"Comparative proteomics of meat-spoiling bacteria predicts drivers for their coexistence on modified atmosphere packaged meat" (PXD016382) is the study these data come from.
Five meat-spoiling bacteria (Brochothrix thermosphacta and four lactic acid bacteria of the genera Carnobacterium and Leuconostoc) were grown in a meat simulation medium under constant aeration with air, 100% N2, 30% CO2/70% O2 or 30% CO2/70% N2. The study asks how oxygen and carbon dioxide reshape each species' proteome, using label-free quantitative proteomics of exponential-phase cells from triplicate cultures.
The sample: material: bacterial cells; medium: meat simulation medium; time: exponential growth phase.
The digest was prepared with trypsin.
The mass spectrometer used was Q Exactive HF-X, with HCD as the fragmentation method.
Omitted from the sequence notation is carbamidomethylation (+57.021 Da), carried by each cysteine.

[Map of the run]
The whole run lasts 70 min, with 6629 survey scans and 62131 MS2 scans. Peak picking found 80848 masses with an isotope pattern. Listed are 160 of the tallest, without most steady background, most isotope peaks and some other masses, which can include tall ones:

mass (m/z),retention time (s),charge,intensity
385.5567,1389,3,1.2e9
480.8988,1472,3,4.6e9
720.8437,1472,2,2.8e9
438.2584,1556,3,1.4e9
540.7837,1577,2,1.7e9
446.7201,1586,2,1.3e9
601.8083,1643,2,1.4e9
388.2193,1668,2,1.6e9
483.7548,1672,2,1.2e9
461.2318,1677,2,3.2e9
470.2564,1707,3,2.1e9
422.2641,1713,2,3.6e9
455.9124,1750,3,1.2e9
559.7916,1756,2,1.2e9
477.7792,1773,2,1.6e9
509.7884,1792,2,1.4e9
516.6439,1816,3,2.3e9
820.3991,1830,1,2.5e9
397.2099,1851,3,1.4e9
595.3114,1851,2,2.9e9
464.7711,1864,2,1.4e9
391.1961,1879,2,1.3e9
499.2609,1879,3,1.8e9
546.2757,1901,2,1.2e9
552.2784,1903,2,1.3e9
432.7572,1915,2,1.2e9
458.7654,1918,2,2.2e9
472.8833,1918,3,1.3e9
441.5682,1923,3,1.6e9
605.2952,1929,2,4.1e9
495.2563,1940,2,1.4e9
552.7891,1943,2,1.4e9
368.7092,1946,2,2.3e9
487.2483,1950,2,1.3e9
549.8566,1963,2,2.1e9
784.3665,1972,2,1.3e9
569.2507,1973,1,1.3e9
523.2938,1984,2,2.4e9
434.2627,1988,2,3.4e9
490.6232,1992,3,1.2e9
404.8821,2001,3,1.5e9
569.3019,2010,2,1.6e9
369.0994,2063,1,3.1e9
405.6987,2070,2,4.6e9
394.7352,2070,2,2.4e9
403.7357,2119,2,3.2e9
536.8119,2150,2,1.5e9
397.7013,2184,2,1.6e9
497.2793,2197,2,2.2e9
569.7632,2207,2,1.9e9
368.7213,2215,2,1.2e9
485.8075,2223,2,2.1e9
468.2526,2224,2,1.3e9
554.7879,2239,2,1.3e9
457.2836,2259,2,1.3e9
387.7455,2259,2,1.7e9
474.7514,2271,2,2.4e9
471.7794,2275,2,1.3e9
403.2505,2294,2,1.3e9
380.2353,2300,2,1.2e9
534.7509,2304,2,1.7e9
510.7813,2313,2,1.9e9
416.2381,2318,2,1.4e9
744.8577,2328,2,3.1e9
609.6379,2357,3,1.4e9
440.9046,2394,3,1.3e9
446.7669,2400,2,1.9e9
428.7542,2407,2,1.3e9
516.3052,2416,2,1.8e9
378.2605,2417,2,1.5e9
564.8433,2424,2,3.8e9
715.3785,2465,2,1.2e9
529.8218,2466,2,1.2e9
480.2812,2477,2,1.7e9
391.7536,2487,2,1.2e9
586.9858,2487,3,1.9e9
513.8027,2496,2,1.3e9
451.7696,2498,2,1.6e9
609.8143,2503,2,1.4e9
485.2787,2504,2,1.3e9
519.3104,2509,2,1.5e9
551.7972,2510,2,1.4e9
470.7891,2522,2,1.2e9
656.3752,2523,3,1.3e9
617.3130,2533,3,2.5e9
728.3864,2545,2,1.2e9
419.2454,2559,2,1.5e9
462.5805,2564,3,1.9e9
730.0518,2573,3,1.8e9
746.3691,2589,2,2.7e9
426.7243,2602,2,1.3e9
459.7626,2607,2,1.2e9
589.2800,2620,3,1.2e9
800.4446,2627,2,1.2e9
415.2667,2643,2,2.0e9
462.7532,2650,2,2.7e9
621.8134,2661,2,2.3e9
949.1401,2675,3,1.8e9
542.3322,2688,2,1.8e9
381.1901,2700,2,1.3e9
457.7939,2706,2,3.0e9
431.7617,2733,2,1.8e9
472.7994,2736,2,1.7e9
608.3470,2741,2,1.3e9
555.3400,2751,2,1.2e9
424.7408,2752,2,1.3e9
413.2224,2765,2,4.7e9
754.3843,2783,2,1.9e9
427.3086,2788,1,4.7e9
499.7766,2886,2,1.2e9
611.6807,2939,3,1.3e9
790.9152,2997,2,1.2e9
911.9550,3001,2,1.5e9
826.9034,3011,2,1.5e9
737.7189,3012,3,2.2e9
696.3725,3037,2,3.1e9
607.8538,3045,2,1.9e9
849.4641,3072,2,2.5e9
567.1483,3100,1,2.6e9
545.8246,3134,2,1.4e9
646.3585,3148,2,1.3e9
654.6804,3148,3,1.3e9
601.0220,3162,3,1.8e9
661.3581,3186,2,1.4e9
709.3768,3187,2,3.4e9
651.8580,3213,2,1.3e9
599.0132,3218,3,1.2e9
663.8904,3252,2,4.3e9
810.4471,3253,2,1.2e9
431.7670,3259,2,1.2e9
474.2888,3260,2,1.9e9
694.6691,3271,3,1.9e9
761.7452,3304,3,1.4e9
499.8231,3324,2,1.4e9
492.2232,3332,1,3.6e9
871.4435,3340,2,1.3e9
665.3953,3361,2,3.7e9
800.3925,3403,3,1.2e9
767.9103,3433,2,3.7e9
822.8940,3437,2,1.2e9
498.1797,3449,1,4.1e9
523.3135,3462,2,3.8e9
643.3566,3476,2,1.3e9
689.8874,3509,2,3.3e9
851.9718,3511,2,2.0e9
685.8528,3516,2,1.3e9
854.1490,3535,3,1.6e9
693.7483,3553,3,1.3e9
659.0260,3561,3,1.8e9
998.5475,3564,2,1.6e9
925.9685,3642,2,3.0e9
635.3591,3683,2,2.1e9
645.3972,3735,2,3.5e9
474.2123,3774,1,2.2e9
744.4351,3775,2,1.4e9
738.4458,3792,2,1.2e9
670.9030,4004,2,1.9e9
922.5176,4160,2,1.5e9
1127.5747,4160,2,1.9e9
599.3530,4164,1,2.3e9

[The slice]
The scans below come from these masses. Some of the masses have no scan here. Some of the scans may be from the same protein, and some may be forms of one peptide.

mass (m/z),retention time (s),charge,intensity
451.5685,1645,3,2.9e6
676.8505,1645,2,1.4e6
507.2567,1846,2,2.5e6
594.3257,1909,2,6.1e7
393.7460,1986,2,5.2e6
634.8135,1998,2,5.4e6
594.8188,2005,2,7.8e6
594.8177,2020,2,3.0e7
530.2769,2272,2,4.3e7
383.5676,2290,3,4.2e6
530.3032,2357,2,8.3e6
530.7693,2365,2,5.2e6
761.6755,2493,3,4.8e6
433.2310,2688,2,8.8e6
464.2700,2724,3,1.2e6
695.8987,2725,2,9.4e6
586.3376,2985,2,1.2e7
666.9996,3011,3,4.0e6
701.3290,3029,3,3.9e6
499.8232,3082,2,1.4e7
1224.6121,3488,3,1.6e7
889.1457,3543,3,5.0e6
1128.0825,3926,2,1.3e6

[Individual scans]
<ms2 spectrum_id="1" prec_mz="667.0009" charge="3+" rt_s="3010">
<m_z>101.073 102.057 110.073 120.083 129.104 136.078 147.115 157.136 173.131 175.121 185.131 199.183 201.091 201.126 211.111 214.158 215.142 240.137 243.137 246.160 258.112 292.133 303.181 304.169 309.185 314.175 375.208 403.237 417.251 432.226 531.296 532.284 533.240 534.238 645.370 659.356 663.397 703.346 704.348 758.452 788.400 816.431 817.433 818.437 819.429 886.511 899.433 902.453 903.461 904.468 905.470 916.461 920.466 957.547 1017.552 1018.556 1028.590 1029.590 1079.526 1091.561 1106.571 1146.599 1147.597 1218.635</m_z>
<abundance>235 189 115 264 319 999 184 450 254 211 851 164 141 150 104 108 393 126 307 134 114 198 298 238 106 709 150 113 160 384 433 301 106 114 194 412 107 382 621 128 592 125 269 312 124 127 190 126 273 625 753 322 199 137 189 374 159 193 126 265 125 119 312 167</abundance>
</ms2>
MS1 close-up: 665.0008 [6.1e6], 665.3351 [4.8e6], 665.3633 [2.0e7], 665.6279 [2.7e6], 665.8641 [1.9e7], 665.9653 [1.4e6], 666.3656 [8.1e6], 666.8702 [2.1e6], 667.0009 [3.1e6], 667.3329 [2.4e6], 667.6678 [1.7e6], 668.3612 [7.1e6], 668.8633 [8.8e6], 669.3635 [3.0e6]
Candidate: EKEWFSLYQEQVEQR
Est. probability: 0.99
Protein: Uncharacterized protein (RAK27_16430, A0AAW9K386)
Fragment annotation: 101.073 [immonium Q]; 102.057 [a1]; 120.083 [immonium F]; 136.078 [immonium Y]; 175.121 [y1]; 240.137 [b2-H2O]; 303.181 [y2]; 432.226 [y3]; 531.296 [y4]; 659.356 [y5]; 788.400 [y6]; 899.433 [y7-NH3]; 902.453 [b7-H2O]; 916.461 [y7]; 920.466 [b7]; 1079.526 [y8]

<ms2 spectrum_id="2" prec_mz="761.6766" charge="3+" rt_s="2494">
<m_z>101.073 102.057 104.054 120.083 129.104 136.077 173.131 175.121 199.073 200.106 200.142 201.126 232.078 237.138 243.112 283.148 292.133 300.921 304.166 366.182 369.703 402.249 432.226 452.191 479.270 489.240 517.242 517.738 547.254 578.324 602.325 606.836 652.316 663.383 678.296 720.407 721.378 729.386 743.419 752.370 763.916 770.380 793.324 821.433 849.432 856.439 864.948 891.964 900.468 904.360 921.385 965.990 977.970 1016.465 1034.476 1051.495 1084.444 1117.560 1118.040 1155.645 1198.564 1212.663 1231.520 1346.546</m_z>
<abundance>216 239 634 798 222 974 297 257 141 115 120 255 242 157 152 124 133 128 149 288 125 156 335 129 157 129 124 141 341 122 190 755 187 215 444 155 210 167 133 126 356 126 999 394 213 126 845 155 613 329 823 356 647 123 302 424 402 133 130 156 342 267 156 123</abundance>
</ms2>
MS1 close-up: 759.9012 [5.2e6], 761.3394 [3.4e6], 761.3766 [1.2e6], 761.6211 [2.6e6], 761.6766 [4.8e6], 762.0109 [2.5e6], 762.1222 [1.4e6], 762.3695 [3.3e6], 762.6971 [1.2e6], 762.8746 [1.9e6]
Candidate: VHELQNQSDFYQDMDQER at M+1
Est. probability: 0.99
Protein: Uncharacterized protein (RAK27_16430, A0AAW9K386)
Fragment annotation: 101.073 [immonium Q]; 102.057 [immonium E]; 104.054 [immonium M]; 120.083 [immonium F]; 136.077 [immonium Y]; 175.121 [y1]; 237.138 [b2]; 243.112 [internal QN]; 292.133 [internal YQ]; 304.166 [y2]; 366.182 [b3]; 432.226 [y3]; 452.191 [y7-H2O++]; 479.270 [b4]; 517.242 [b9-H2O++]; 517.738 [b9-NH3++]; 547.254 [y4]; 678.296 [y5]; 721.378 [b6]; 793.324 [y6]; 821.433 [a7]; 849.432 [b7]; 904.360 [y7-NH3]; 921.385 [y7]; 1034.476 [b9-NH3]; 1051.495 [b9]; 1084.444 [y8]; 1198.564 [b10]; 1231.520 [y9]; 1346.546 [y10]

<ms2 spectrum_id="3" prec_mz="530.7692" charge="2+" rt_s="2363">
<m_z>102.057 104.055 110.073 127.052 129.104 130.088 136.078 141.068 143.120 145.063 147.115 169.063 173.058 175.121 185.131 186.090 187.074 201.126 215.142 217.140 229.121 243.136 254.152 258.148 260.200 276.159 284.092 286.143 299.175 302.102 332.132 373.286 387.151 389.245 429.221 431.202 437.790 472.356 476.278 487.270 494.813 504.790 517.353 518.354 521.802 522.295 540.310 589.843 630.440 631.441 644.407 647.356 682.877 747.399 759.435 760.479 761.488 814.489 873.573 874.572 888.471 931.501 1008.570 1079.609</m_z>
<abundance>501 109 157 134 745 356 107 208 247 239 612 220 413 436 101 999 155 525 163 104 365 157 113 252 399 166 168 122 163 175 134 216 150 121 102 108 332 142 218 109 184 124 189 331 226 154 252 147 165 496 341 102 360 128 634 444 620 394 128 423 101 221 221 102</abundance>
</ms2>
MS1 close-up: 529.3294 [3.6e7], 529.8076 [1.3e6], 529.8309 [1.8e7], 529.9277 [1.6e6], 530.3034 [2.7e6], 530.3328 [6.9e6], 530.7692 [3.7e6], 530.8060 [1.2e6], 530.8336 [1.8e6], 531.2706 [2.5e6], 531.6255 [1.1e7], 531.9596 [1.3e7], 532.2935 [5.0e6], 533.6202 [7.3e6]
Candidate: DGEN[+0.9840]GDVILK
Est. probability: 0.99
Protein: S-ribosylhomocysteine lyase (luxS, A0AAW9K7S4)
Fragment annotation: 102.057 [immonium E]; 129.104 [y1-H2O]; 130.088 [y1-NH3]; 145.063 [a2]; 147.115 [y1]; 173.058 [b2]; 260.200 [y2]; 284.092 [b3-H2O]; 302.102 [b3]; 373.286 [y3]; 472.356 [y4]; 644.407 [y6]; 759.435 [y7]; 888.471 [y8]

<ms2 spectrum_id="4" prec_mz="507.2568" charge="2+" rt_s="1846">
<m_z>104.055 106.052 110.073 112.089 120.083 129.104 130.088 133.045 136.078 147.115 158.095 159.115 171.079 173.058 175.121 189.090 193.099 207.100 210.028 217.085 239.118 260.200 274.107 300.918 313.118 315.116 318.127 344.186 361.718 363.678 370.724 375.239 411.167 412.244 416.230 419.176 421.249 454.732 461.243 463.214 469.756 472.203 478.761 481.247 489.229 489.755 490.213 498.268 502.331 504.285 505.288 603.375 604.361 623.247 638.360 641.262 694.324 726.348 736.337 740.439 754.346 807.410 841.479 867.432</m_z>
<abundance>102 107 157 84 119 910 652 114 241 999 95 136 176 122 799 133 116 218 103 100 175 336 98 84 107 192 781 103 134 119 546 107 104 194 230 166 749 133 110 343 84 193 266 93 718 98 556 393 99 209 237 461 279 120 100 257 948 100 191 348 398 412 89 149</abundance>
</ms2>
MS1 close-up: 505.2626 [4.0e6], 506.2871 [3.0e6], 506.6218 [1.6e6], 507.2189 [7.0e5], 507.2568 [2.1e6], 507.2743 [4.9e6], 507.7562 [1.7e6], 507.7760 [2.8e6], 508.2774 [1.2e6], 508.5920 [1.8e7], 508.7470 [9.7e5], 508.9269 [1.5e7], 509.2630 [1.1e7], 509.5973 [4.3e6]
Candidate: no peptide assigned

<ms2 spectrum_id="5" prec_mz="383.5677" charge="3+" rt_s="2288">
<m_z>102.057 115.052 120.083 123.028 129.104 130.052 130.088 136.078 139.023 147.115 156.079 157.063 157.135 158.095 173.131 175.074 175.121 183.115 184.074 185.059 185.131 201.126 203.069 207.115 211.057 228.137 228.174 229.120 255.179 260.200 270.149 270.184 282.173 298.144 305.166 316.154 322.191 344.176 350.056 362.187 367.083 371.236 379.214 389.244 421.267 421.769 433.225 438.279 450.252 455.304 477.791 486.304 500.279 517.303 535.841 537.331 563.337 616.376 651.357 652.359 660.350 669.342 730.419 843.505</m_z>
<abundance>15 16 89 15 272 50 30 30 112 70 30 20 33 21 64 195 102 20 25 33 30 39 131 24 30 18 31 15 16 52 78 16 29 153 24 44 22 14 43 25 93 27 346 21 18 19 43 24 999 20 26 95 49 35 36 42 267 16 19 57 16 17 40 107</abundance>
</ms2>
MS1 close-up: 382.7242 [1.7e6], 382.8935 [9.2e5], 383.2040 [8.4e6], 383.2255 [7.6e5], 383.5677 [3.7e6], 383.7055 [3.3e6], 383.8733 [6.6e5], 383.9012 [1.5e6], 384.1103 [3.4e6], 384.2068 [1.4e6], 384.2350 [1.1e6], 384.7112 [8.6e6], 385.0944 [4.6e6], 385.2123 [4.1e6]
Candidate: no confident match

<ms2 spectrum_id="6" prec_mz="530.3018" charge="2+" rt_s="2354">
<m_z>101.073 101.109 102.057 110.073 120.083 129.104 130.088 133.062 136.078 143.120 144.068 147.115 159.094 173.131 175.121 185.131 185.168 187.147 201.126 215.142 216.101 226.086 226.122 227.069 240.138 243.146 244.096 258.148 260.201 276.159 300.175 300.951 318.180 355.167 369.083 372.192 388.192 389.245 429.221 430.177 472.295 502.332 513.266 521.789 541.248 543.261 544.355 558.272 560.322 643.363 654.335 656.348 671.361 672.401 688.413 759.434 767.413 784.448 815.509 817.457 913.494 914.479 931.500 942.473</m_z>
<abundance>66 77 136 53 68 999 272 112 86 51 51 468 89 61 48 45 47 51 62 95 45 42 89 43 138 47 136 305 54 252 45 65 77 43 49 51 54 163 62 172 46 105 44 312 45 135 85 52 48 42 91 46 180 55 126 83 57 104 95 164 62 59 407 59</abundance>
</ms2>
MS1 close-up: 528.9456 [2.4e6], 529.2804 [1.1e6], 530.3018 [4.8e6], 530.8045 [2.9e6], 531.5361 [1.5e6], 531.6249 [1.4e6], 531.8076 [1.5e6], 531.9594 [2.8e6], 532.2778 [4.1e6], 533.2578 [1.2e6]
Candidate: KNEWLIEK
Est. probability: 0.99
Protein: Uncharacterized protein (RAK27_16430, A0AAW9K386)
Fragment annotation: 101.109 [a1]; 102.057 [immonium E]; 129.104 [y1-H2O]; 130.088 [y1-NH3]; 147.115 [y1]; 159.094 [immonium W]; 216.101 [internal NE-CO]; 226.086 [internal NE-H2O]; 226.122 [b2-NH3]; 243.146 [b2]; 244.096 [internal NE]; 258.148 [y2-H2O]; 276.159 [y2]; 300.175 [internal WL]; 355.167 [b3-NH3]; 372.192 [b3]; 389.245 [y3]; 429.221 [internal EWL]; 430.177 [internal NEW]; 502.332 [y4]; 521.789 [prec-NH3++]; 541.248 [b4-NH3]; 543.261 [internal NEWL]; 558.272 [b4]; 643.363 [a5]; 654.335 [b5-NH3]; 671.361 [b5]; 688.413 [y5]; 767.413 [b6-NH3]; 784.448 [b6]; 817.457 [y6]; 913.494 [b7]; 914.479 [y7-NH3]; 931.500 [y7]

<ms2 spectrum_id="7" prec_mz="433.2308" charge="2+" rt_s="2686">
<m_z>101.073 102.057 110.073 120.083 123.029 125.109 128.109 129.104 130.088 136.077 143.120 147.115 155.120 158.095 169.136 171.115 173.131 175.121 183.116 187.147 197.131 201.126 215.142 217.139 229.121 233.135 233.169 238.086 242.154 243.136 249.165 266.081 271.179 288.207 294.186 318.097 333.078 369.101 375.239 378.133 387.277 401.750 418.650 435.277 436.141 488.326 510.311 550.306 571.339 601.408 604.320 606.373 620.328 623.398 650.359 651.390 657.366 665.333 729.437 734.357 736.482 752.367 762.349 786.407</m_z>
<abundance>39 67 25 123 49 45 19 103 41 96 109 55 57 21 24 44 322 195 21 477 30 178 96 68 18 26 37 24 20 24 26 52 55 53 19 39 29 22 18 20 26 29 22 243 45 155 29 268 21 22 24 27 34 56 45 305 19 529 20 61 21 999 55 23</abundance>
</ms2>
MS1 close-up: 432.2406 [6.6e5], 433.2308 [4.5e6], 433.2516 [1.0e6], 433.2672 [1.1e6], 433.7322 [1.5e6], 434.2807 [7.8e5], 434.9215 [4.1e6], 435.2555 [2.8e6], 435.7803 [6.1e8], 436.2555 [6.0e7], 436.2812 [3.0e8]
Candidate: LSDDFLR
Est. probability: 0.99
Protein: Uncharacterized protein (RAK27_16430, A0AAW9K386)
Fragment annotation: 120.083 [immonium F]; 158.095 [y1-NH3]; 173.131 [a2]; 175.121 [y1]; 183.116 [b2-H2O]; 201.126 [b2]; 271.179 [y2-NH3]; 288.207 [y2]; 318.097 [internal SDD]; 378.133 [internal DDF]; 435.277 [y3]; 550.306 [y4]; 665.333 [y5]; 734.357 [y6-H2O]; 752.367 [y6]

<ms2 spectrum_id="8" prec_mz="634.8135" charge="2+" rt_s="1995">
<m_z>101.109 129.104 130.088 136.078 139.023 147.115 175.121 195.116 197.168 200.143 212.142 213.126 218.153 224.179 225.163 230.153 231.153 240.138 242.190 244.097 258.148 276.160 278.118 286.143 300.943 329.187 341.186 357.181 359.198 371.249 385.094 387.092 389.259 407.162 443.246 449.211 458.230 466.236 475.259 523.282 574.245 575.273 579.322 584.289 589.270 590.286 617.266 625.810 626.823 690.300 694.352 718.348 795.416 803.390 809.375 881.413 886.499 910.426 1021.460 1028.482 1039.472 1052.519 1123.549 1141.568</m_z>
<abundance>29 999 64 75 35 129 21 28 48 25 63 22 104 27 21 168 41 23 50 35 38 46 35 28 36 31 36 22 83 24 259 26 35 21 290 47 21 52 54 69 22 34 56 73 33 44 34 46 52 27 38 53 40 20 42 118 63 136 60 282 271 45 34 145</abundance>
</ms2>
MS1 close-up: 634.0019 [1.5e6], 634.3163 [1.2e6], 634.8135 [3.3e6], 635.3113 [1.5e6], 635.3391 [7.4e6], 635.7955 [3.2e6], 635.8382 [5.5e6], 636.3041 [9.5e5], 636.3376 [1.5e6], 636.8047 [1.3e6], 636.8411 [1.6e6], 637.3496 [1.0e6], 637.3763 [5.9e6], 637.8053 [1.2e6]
Candidate: unassigned

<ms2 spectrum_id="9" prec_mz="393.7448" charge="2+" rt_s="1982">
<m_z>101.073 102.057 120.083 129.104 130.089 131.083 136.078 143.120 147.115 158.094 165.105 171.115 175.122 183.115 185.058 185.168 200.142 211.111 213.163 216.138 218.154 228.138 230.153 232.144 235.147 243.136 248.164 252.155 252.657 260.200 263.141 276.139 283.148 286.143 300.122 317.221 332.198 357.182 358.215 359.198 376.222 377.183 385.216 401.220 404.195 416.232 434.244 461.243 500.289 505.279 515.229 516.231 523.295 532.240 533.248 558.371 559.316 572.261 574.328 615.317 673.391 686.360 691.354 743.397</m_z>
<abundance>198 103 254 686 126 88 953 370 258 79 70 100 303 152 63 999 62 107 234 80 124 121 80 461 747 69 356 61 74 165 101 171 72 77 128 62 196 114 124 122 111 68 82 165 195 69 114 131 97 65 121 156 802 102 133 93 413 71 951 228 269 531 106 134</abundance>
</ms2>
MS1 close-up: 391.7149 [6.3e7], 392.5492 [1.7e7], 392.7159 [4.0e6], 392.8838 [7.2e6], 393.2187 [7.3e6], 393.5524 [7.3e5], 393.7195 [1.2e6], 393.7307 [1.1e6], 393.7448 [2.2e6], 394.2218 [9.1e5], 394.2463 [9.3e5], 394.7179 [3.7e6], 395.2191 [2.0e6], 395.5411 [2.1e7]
Candidate: LVLENAK
Est. probability: 0.98
Protein: Uncharacterized protein (RAK27_16430, A0AAW9K386)
Fragment annotation: 102.057 [immonium E]; 129.104 [y1-H2O]; 130.089 [y1-NH3]; 147.115 [y1]; 185.168 [a2]; 200.142 [y2-H2O]; 213.163 [b2]; 218.154 [y2]; 332.198 [y3]; 357.182 [internal LEN]; 461.243 [y4]; 574.328 [y5]

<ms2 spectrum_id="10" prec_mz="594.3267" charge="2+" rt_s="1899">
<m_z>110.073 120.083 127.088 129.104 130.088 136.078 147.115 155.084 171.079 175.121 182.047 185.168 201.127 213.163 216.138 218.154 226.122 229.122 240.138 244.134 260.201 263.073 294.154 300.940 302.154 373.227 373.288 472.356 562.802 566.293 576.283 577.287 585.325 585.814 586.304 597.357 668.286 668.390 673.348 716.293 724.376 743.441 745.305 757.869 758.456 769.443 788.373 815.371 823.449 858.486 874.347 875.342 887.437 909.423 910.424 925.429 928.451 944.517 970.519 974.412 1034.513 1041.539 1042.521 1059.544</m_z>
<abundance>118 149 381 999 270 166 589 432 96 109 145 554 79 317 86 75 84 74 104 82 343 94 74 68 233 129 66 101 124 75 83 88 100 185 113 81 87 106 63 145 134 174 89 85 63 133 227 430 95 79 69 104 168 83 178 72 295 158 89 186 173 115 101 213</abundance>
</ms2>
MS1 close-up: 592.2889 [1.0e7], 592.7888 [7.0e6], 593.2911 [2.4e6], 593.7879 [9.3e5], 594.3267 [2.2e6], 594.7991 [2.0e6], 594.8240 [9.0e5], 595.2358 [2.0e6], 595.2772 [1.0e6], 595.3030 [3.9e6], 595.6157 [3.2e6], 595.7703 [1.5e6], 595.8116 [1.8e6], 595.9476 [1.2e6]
Against scan 3, this peptide measures about 127.12 Da heavier. Shared peaks include that scan's y1, y2, y3 and y4.
Candidate: KDGENGDVILK
Est. probability: 0.99
Protein: S-ribosylhomocysteine lyase (luxS, A0AAW9K7S4)
Fragment annotation: 129.104 [y1-H2O]; 130.088 [y1-NH3]; 147.115 [y1]; 216.138 [a2]; 226.122 [b2-H2O]; 244.134 [b2]; 260.201 [y2]; 373.288 [y3]; 472.356 [y4]; 585.325 [prec-H2O++]; 585.814 [prec-NH3++]; 716.293 [b7]; 758.456 [y7]; 815.371 [b8]; 928.451 [b9]; 944.517 [y9]; 1041.539 [b10]; 1042.521 [y10-NH3]; 1059.544 [y10]

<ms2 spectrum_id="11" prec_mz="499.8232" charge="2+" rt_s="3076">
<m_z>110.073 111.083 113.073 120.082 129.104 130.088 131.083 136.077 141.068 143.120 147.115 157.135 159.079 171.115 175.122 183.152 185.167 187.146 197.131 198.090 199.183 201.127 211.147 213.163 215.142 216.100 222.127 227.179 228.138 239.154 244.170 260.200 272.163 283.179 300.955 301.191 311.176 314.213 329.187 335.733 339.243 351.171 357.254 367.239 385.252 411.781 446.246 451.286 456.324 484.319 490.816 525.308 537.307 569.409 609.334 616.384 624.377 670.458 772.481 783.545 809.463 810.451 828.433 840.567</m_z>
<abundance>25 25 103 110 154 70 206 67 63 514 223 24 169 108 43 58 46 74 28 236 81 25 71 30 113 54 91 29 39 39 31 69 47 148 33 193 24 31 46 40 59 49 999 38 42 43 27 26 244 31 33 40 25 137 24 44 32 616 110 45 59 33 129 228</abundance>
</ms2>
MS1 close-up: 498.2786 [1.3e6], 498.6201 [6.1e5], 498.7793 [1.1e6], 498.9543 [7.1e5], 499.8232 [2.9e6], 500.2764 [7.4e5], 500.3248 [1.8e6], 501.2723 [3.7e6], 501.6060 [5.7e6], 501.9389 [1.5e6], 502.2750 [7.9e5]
Candidate: GTGITLVPLK
Est. probability: 0.99
Protein: SsrA-binding protein (smpB, A0AAW9JPD3)
Fragment annotation: 129.104 [y1-H2O]; 130.088 [y1-NH3]; 131.083 [a2]; 141.068 [b2-H2O]; 143.120 [internal GI-CO]; 147.115 [y1]; 159.079 [b2]; 171.115 [internal GI]; 183.152 [internal PL-CO]; 185.167 [internal LV-CO]; 187.146 [internal IT-CO]; 197.131 [internal VP]; 198.090 [b3-H2O]; 211.147 [internal PL]; 213.163 [internal LV]; 215.142 [internal IT]; 216.100 [b3]; 260.200 [y2]; 272.163 [internal TGI]; 301.191 [a4]; 311.176 [b4-H2O]; 314.213 [internal TLV]; 329.187 [b4]; 335.733 [y6++]; 339.243 [y3-H2O]; 357.254 [y3]; 385.252 [internal GITL]; 411.781 [y8-H2O++]; 456.324 [y4]; 490.816 [prec-H2O++]; 525.308 [b6-H2O]; 569.409 [y5]; 624.377 [b7-H2O]; 670.458 [y6]; 783.545 [y7]; 840.567 [y8]

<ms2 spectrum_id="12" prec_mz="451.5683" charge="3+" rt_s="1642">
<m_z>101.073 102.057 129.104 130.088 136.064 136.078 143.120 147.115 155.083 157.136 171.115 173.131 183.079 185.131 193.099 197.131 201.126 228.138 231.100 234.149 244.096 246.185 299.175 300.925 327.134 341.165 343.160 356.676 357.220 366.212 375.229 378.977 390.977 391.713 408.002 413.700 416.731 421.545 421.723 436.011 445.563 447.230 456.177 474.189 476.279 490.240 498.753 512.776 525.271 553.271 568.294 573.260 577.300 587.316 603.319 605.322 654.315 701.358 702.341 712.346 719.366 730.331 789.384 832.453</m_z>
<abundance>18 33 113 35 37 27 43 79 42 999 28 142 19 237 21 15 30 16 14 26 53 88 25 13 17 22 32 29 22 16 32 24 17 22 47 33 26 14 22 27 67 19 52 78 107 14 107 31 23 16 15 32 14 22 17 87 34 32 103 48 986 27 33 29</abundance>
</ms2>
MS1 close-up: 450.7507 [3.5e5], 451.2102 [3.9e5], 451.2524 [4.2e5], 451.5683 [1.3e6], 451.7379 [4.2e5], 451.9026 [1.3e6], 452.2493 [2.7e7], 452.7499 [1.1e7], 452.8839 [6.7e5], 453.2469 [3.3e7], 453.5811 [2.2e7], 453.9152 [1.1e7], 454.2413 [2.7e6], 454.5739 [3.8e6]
Candidate: QAELEKEYQSK
Est. probability: 0.90
Protein: Uncharacterized protein (RAK27_16430, A0AAW9K386)
Fragment annotation: 101.073 [a1]; 102.057 [immonium E]; 129.104 [y1-H2O]; 130.088 [y1-NH3]; 136.078 [immonium Y]; 147.115 [y1]; 183.079 [b2-NH3]; 234.149 [y2]; 391.713 [y6++]; 445.563 [prec-H2O+++]; 447.230 [y7-H2O++]; 512.776 [y8++]; 525.271 [y4]; 553.271 [b5-H2O]; 568.294 [y9-H2O++]; 577.300 [y9++]; 654.315 [y5]
Likely interfering peptide: AINETEVK (2+), giving 185.131 [b2]; 246.185 [y2]; 299.175 [b3]; 375.229 [y3]; 476.279 [y4]; 605.322 [y5]; 719.366 [y6]; 832.453 [y7]

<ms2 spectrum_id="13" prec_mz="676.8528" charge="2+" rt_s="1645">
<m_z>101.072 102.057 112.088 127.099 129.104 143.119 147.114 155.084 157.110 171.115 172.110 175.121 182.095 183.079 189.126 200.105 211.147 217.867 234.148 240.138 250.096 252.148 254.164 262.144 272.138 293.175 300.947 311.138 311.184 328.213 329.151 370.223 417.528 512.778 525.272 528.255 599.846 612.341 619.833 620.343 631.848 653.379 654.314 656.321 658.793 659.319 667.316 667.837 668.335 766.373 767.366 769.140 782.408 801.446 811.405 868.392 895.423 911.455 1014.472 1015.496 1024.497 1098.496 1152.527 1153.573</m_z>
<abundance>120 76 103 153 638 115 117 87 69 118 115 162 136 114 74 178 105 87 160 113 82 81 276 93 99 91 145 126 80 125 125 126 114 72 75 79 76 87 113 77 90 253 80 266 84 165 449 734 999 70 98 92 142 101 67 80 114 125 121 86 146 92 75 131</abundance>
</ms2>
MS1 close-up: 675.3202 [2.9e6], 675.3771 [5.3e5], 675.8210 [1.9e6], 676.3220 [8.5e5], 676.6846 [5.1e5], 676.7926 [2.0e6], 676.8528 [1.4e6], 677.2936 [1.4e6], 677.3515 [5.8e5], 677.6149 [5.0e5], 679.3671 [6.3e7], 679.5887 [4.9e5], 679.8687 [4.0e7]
The same neutral mass as scan 12, at another charge and at about the same time. The peaks in common include scan 12's y1, y2, y4, y5 and y8++.
Candidate: QAELEKEYQSK
Est. probability: 0.90
Protein: Uncharacterized protein (RAK27_16430, A0AAW9K386)
Fragment annotation: 101.072 [a1]; 102.057 [immonium E]; 129.104 [y1-H2O]; 147.114 [y1]; 172.110 [a2]; 182.095 [b2-H2O]; 183.079 [b2-NH3]; 200.105 [b2]; 234.148 [y2]; 311.138 [b3-H2O]; 329.151 [b3]; 512.778 [y8++]; 525.272 [y4]; 654.314 [y5]; 667.837 [prec-H2O++]; 668.335 [prec-NH3++]; 782.408 [y6]; 811.405 [b7-NH3]; 911.455 [y7]; 1153.573 [y9]

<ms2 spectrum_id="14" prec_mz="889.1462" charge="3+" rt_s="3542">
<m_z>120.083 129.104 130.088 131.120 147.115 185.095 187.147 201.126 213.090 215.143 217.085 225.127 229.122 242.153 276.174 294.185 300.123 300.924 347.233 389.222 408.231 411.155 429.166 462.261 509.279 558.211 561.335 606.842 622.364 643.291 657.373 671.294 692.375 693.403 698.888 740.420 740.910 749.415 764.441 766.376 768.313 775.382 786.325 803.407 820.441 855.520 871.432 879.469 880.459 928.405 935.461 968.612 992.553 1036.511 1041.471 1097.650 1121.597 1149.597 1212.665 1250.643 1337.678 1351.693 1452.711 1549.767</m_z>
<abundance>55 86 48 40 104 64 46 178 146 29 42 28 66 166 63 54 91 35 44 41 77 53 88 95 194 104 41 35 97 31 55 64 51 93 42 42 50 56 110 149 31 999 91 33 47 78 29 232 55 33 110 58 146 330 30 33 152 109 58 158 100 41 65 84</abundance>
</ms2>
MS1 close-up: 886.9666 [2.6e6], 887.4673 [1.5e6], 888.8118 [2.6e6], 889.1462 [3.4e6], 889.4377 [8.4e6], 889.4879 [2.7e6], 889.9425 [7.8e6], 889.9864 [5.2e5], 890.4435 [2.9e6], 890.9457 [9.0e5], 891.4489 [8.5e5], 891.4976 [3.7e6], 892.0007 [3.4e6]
Candidate: IQFKPQIIEDTTTITDQMVDTVK at M+1
Est. probability: 0.99
Protein: Uncharacterized protein (RAK27_16430, A0AAW9K386)
Fragment annotation: 120.083 [immonium F]; 129.104 [y1-H2O]; 130.088 [y1-NH3]; 147.115 [y1]; 187.147 [internal TI-CO]; 201.126 [internal TV]; 215.143 [internal TI]; 217.085 [internal DT]; 225.127 [b2-NH3]; 242.153 [b2]; 276.174 [internal FK]; 347.233 [y3]; 389.222 [b3]; 462.261 [y4]; 561.335 [y5]; 606.842 [b10++]; 657.373 [b11++]; 692.375 [y6]; 698.888 [b12-H2O++]; 749.415 [b13-H2O++]; 775.382 [y14-H2O++]; 803.407 [y7-NH3]; 820.441 [y7]; 855.520 [b7]; 935.461 [y8]; 968.612 [b8]; 1036.511 [y9]; 1097.650 [b9]; 1149.597 [y10]; 1250.643 [y11]; 1351.693 [y12]; 1549.767 [y14-H2O]

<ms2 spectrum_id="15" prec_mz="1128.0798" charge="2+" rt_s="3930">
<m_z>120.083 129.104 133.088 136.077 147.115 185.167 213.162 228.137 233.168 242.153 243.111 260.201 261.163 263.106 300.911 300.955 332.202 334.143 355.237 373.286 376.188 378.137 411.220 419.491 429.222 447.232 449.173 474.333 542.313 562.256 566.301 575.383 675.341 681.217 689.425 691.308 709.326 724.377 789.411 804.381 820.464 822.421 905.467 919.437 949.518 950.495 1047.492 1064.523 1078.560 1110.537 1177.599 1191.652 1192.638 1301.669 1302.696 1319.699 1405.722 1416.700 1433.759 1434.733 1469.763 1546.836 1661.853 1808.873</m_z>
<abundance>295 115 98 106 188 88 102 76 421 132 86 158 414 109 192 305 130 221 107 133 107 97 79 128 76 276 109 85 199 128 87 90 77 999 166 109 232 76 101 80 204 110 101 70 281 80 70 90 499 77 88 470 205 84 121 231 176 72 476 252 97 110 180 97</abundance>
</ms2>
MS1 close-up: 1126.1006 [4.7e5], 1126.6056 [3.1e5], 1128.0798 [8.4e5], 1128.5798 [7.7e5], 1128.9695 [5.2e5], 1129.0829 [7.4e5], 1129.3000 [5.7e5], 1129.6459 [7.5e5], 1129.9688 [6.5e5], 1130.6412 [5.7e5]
Candidate: LFADFDLNQLEEMNTTLIK
Est. probability: 0.99
Protein: MarR family transcriptional regulator (RAK27_04875, A0AAW9JNG9)
Fragment annotation: 120.083 [immonium F]; 129.104 [y1-H2O]; 147.115 [y1]; 228.137 [internal LN]; 233.168 [a2]; 242.153 [internal QL]; 243.111 [internal NQ]; 260.201 [y2]; 261.163 [b2]; 263.106 [internal DF]; 332.202 [b3]; 334.143 [internal FAD]; 373.286 [y3]; 378.137 [internal DFD]; 429.222 [b4-H2O]; 447.232 [b4]; 449.173 [internal ADFD]; 474.333 [y4]; 575.383 [y5]; 689.425 [y6]; 691.308 [b6-H2O]; 709.326 [b6]; 820.464 [y7]; 822.421 [y14-H2O++]; 919.437 [b8-NH3]; 949.518 [y8]; 1047.492 [b9-NH3]; 1064.523 [b9]; 1078.560 [y9]; 1177.599 [b10]; 1191.652 [y10]; 1301.669 [y11-H2O]; 1302.696 [y11-NH3]; 1319.699 [y11]; 1416.700 [y12-NH3]; 1433.759 [y12]; 1546.836 [y13]; 1661.853 [y14]

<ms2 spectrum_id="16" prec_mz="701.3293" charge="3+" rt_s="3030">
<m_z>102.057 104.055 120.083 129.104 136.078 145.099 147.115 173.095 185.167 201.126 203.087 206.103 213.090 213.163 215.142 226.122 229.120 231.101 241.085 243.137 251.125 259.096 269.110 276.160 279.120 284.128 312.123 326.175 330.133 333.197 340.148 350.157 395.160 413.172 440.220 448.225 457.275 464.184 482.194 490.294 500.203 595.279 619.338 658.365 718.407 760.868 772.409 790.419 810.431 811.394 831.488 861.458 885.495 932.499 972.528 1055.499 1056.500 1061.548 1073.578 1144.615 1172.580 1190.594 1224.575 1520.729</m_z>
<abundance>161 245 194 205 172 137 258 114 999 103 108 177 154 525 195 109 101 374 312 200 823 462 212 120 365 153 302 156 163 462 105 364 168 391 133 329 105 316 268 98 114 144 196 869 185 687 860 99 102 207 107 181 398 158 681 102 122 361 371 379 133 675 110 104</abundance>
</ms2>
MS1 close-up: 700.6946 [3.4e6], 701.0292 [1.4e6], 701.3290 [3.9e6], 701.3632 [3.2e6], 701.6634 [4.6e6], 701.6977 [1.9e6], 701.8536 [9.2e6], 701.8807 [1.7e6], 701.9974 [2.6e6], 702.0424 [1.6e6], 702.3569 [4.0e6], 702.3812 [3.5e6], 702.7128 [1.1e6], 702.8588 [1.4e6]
Candidate: MFAMTPGAATAMCDKLEEK
Est. probability: 0.90
Protein: MarR family transcriptional regulator (RAK27_04875, A0AAW9JNG9)
Fragment annotation: 102.057 [immonium E]; 104.055 [immonium M]; 120.083 [immonium F]; 129.104 [y1-H2O]; 147.115 [y1]; 251.125 [a2]; 276.160 [y2]; 279.120 [b2]; 350.157 [b3]; 760.868 [y14++]; 811.394 [y15++]; 1224.575 [y10]; 1520.729 [y14]
Likely interfering peptide: EEATSINPIDWK (2+), giving 259.096 [b2]; 330.133 [b3]; 333.197 [y2]; 448.225 [y3]; 658.365 [y5]; 772.409 [y6]; 885.495 [y7]; 972.528 [y8]; 1073.578 [y9]; 1144.615 [y10]

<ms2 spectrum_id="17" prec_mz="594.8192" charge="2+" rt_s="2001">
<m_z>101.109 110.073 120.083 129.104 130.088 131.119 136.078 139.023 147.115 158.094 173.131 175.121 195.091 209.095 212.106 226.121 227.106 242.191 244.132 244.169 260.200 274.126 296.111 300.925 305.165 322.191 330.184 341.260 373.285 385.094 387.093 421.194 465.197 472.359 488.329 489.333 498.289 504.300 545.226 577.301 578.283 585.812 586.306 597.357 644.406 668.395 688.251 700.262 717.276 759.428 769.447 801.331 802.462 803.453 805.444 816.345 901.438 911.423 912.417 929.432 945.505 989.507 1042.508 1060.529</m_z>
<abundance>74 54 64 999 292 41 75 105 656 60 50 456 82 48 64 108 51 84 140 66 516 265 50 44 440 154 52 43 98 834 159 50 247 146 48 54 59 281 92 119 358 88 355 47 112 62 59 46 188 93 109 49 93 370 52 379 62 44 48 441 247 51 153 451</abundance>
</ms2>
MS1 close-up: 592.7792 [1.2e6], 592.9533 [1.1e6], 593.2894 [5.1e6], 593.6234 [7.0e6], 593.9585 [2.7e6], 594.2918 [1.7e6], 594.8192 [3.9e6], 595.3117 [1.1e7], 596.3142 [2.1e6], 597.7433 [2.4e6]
Relative to scan 10, the neutral mass is about 0.99 Da heavier. The peaks in common include that scan's b2, y1, y2, y3 and y4. Moved by the same mass: that scan's b7 to 717.276, b8 to 816.345, b9 to 929.432, b10 to 1042.508, y7 to 759.428.
Candidate: KDGEN[+0.9840]GDVILK
Est. probability: 0.99
Protein: S-ribosylhomocysteine lyase (luxS, A0AAW9K7S4)
Fragment annotation: 101.109 [a1]; 129.104 [y1-H2O]; 130.088 [y1-NH3]; 147.115 [y1]; 226.121 [b2-H2O]; 227.106 [b2-NH3]; 242.191 [y2-H2O]; 244.132 [b2]; 260.200 [y2]; 373.285 [y3]; 472.359 [y4]; 545.226 [b5]; 585.812 [prec-H2O++]; 586.306 [prec-NH3++]; 644.406 [y6]; 717.276 [b7]; 759.428 [y7]; 816.345 [b8]; 901.438 [a9]; 911.423 [b9-H2O]; 929.432 [b9]; 945.505 [y9]; 1042.508 [b10]; 1060.529 [y10]

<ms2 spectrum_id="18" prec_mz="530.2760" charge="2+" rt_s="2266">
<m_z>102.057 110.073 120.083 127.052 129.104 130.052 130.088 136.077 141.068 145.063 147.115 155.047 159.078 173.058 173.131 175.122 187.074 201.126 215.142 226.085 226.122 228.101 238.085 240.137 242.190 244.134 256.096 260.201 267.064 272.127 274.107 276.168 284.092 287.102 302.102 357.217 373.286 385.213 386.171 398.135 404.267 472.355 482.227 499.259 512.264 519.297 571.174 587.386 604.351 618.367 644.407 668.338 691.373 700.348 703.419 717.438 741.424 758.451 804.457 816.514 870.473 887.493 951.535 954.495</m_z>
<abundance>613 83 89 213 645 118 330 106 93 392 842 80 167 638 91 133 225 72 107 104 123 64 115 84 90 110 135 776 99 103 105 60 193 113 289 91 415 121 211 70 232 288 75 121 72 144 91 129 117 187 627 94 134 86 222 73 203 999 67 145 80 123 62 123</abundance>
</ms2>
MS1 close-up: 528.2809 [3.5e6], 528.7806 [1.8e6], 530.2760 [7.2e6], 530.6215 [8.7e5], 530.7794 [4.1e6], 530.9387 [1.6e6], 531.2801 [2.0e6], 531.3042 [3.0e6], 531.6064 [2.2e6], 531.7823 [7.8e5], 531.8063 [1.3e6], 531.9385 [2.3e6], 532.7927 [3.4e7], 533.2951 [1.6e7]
Against scan 3, this peptide measures about 0.99 Da lighter. The peaks in common include that scan's b2, b3, y1, y2, y3, y4 and y6. Shifted by that mass: scan 3's y7 to 758.451, y8 to 887.493.
Candidate: DGENGDVILK
Est. probability: 0.99
Protein: S-ribosylhomocysteine lyase (luxS, A0AAW9K7S4)
Fragment annotation: 102.057 [immonium E]; 129.104 [y1-H2O]; 130.088 [y1-NH3]; 145.063 [a2]; 147.115 [y1]; 155.047 [b2-H2O]; 159.078 [internal GE-CO]; 173.058 [b2]; 187.074 [internal GE]; 242.190 [y2-H2O]; 260.201 [y2]; 272.127 [internal GDV]; 274.107 [a3]; 284.092 [b3-H2O]; 287.102 [internal NGD]; 302.102 [b3]; 373.286 [y3]; 385.213 [internal GDVI]; 386.171 [internal NGDV]; 398.135 [b4-H2O]; 472.355 [y4]; 571.174 [b6-NH3]; 587.386 [y5]; 644.407 [y6]; 741.424 [y7-NH3]; 758.451 [y7]; 870.473 [y8-NH3]; 887.493 [y8]

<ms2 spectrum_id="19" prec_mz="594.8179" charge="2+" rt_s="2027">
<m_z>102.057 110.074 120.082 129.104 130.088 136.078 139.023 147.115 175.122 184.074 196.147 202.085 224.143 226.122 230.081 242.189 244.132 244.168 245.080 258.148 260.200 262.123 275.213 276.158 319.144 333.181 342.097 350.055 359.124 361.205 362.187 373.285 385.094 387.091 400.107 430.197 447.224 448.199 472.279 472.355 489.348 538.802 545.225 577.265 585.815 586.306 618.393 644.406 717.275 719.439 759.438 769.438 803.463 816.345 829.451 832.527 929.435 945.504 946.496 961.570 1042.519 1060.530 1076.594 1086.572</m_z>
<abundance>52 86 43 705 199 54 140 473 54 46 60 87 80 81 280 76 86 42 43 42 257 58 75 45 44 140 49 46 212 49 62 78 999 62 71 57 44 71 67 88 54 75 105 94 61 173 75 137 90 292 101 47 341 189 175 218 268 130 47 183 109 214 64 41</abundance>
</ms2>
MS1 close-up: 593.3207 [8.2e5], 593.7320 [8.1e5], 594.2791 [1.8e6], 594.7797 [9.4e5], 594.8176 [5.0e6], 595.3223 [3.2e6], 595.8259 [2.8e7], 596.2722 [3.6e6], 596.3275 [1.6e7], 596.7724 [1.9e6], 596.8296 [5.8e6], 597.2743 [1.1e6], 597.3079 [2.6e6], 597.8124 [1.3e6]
The same precursor as scan 17 and at about the same time. Shared peaks include scan 17's y1, y2, y3, y4, y6, y7, y9 and y10.
Candidate: KDGEN[+0.9840]GDVILK
Est. probability: 0.99
Protein: S-ribosylhomocysteine lyase (luxS, A0AAW9K7S4)
Fragment annotation: 102.057 [immonium E]; 129.104 [y1-H2O]; 130.088 [y1-NH3]; 147.115 [y1]; 226.122 [b2-H2O]; 242.189 [y2-H2O]; 244.132 [b2]; 260.200 [y2]; 359.124 [internal GEN[+0.9840]G]; 373.285 [y3]; 430.197 [b4]; 472.355 [y4]; 545.225 [b5]; 585.815 [prec-H2O++]; 586.306 [prec-NH3++]; 644.406 [y6]; 717.275 [b7]; 759.438 [y7]; 816.345 [b8]; 929.435 [b9]; 945.504 [y9]; 1042.519 [b10]; 1060.530 [y10]

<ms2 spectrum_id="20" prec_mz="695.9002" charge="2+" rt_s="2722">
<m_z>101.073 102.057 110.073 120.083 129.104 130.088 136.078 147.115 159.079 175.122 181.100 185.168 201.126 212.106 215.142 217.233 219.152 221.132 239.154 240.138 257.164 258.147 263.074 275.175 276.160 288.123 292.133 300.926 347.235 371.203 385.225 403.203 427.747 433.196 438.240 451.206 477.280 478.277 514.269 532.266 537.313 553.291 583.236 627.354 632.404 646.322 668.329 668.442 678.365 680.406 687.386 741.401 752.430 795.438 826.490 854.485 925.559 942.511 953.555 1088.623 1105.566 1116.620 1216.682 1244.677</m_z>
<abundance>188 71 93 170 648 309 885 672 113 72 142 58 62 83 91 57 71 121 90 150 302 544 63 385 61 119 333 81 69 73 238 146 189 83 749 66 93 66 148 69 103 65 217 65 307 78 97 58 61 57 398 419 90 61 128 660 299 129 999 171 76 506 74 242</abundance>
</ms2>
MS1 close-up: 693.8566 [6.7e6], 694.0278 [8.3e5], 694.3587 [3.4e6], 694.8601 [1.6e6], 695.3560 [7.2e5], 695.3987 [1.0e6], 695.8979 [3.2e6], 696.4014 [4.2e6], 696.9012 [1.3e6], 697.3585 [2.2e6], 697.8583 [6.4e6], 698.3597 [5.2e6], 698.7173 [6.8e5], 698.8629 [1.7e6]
Candidate: RLDELNLVYQK
Est. probability: 0.99
Protein: Uncharacterized protein (RAK27_16430, A0AAW9K386)
Fragment annotation: 101.073 [immonium Q]; 102.057 [immonium E]; 129.104 [y1-H2O]; 130.088 [y1-NH3]; 136.078 [immonium Y]; 147.115 [y1]; 257.164 [y2-H2O]; 258.147 [y2-NH3]; 275.175 [y2]; 292.133 [internal YQ]; 371.203 [b6++]; 385.225 [b3]; 427.747 [b7++]; 438.240 [y3]; 477.280 [b8++]; 514.269 [b4]; 537.313 [y4]; 627.354 [b5]; 687.386 [prec-NH3++]; 741.401 [b6]; 826.490 [a7]; 854.485 [b7]; 925.559 [a8]; 953.555 [b8]; 1088.623 [a9]; 1116.620 [b9]; 1216.682 [y10-H2O]; 1244.677 [b10]

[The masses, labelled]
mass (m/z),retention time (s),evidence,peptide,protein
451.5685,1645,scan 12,QAELEKEYQSK,Uncharacterized protein (A0AAW9K386)
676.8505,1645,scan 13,QAELEKEYQSK,Uncharacterized protein (A0AAW9K386)
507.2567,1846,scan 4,no label,-
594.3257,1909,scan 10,KDGENGDVILK,luxS
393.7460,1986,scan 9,LVLENAK,Uncharacterized protein (A0AAW9K386)
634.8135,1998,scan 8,no label,-
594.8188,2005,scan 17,KDGEN[+0.9840]GDVILK,luxS
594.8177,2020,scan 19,KDGEN[+0.9840]GDVILK,luxS
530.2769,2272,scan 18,DGENGDVILK,luxS
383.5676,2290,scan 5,no label,-
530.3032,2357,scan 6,KNEWLIEK,Uncharacterized protein (A0AAW9K386)
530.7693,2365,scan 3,DGEN[+0.9840]GDVILK,luxS
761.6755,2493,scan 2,VHELQNQSDFYQDMDQER at M+1,Uncharacterized protein (A0AAW9K386)
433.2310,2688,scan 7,LSDDFLR,Uncharacterized protein (A0AAW9K386)
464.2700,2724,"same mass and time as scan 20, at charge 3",RLDELNLVYQK,Uncharacterized protein (A0AAW9K386)
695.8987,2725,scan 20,RLDELNLVYQK,Uncharacterized protein (A0AAW9K386)
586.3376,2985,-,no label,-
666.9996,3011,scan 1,EKEWFSLYQEQVEQR,Uncharacterized protein (A0AAW9K386)
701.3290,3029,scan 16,MFAMTPGAATAMCDKLEEK,MarR family transcriptional regulator (A0AAW9JNG9)
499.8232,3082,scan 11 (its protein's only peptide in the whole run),GTGITLVPLK,smpB (rests on one peptide)
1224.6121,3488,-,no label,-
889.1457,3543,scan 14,IQFKPQIIEDTTTITDQMVDTVK at M+1,Uncharacterized protein (A0AAW9K386)
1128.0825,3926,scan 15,LFADFDLNQLEEMNTTLIK,MarR family transcriptional regulator (A0AAW9JNG9)

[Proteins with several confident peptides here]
- Scans 1, 2, 6, 7, 9, 12, 13, 14 and 20: 8 peptides of Uncharacterized protein (RAK27_16430, A0AAW9K386). These scans cover residues 12-34, 60-70, 95-101, 154-164, 232-238, 242-256, 279-296 and 359-366 of its 441 residues.
- Scans 3, 10, 17, 18 and 19: 2 peptides of S-ribosylhomocysteine lyase (luxS, A0AAW9K7S4). These scans cover residues 24-34 of its 149 residues.
- Scans 15 and 16: 2 peptides of MarR family transcriptional regulator (RAK27_04875, A0AAW9JNG9). These scans cover residues 60-78 and 108-126 of its 148 residues.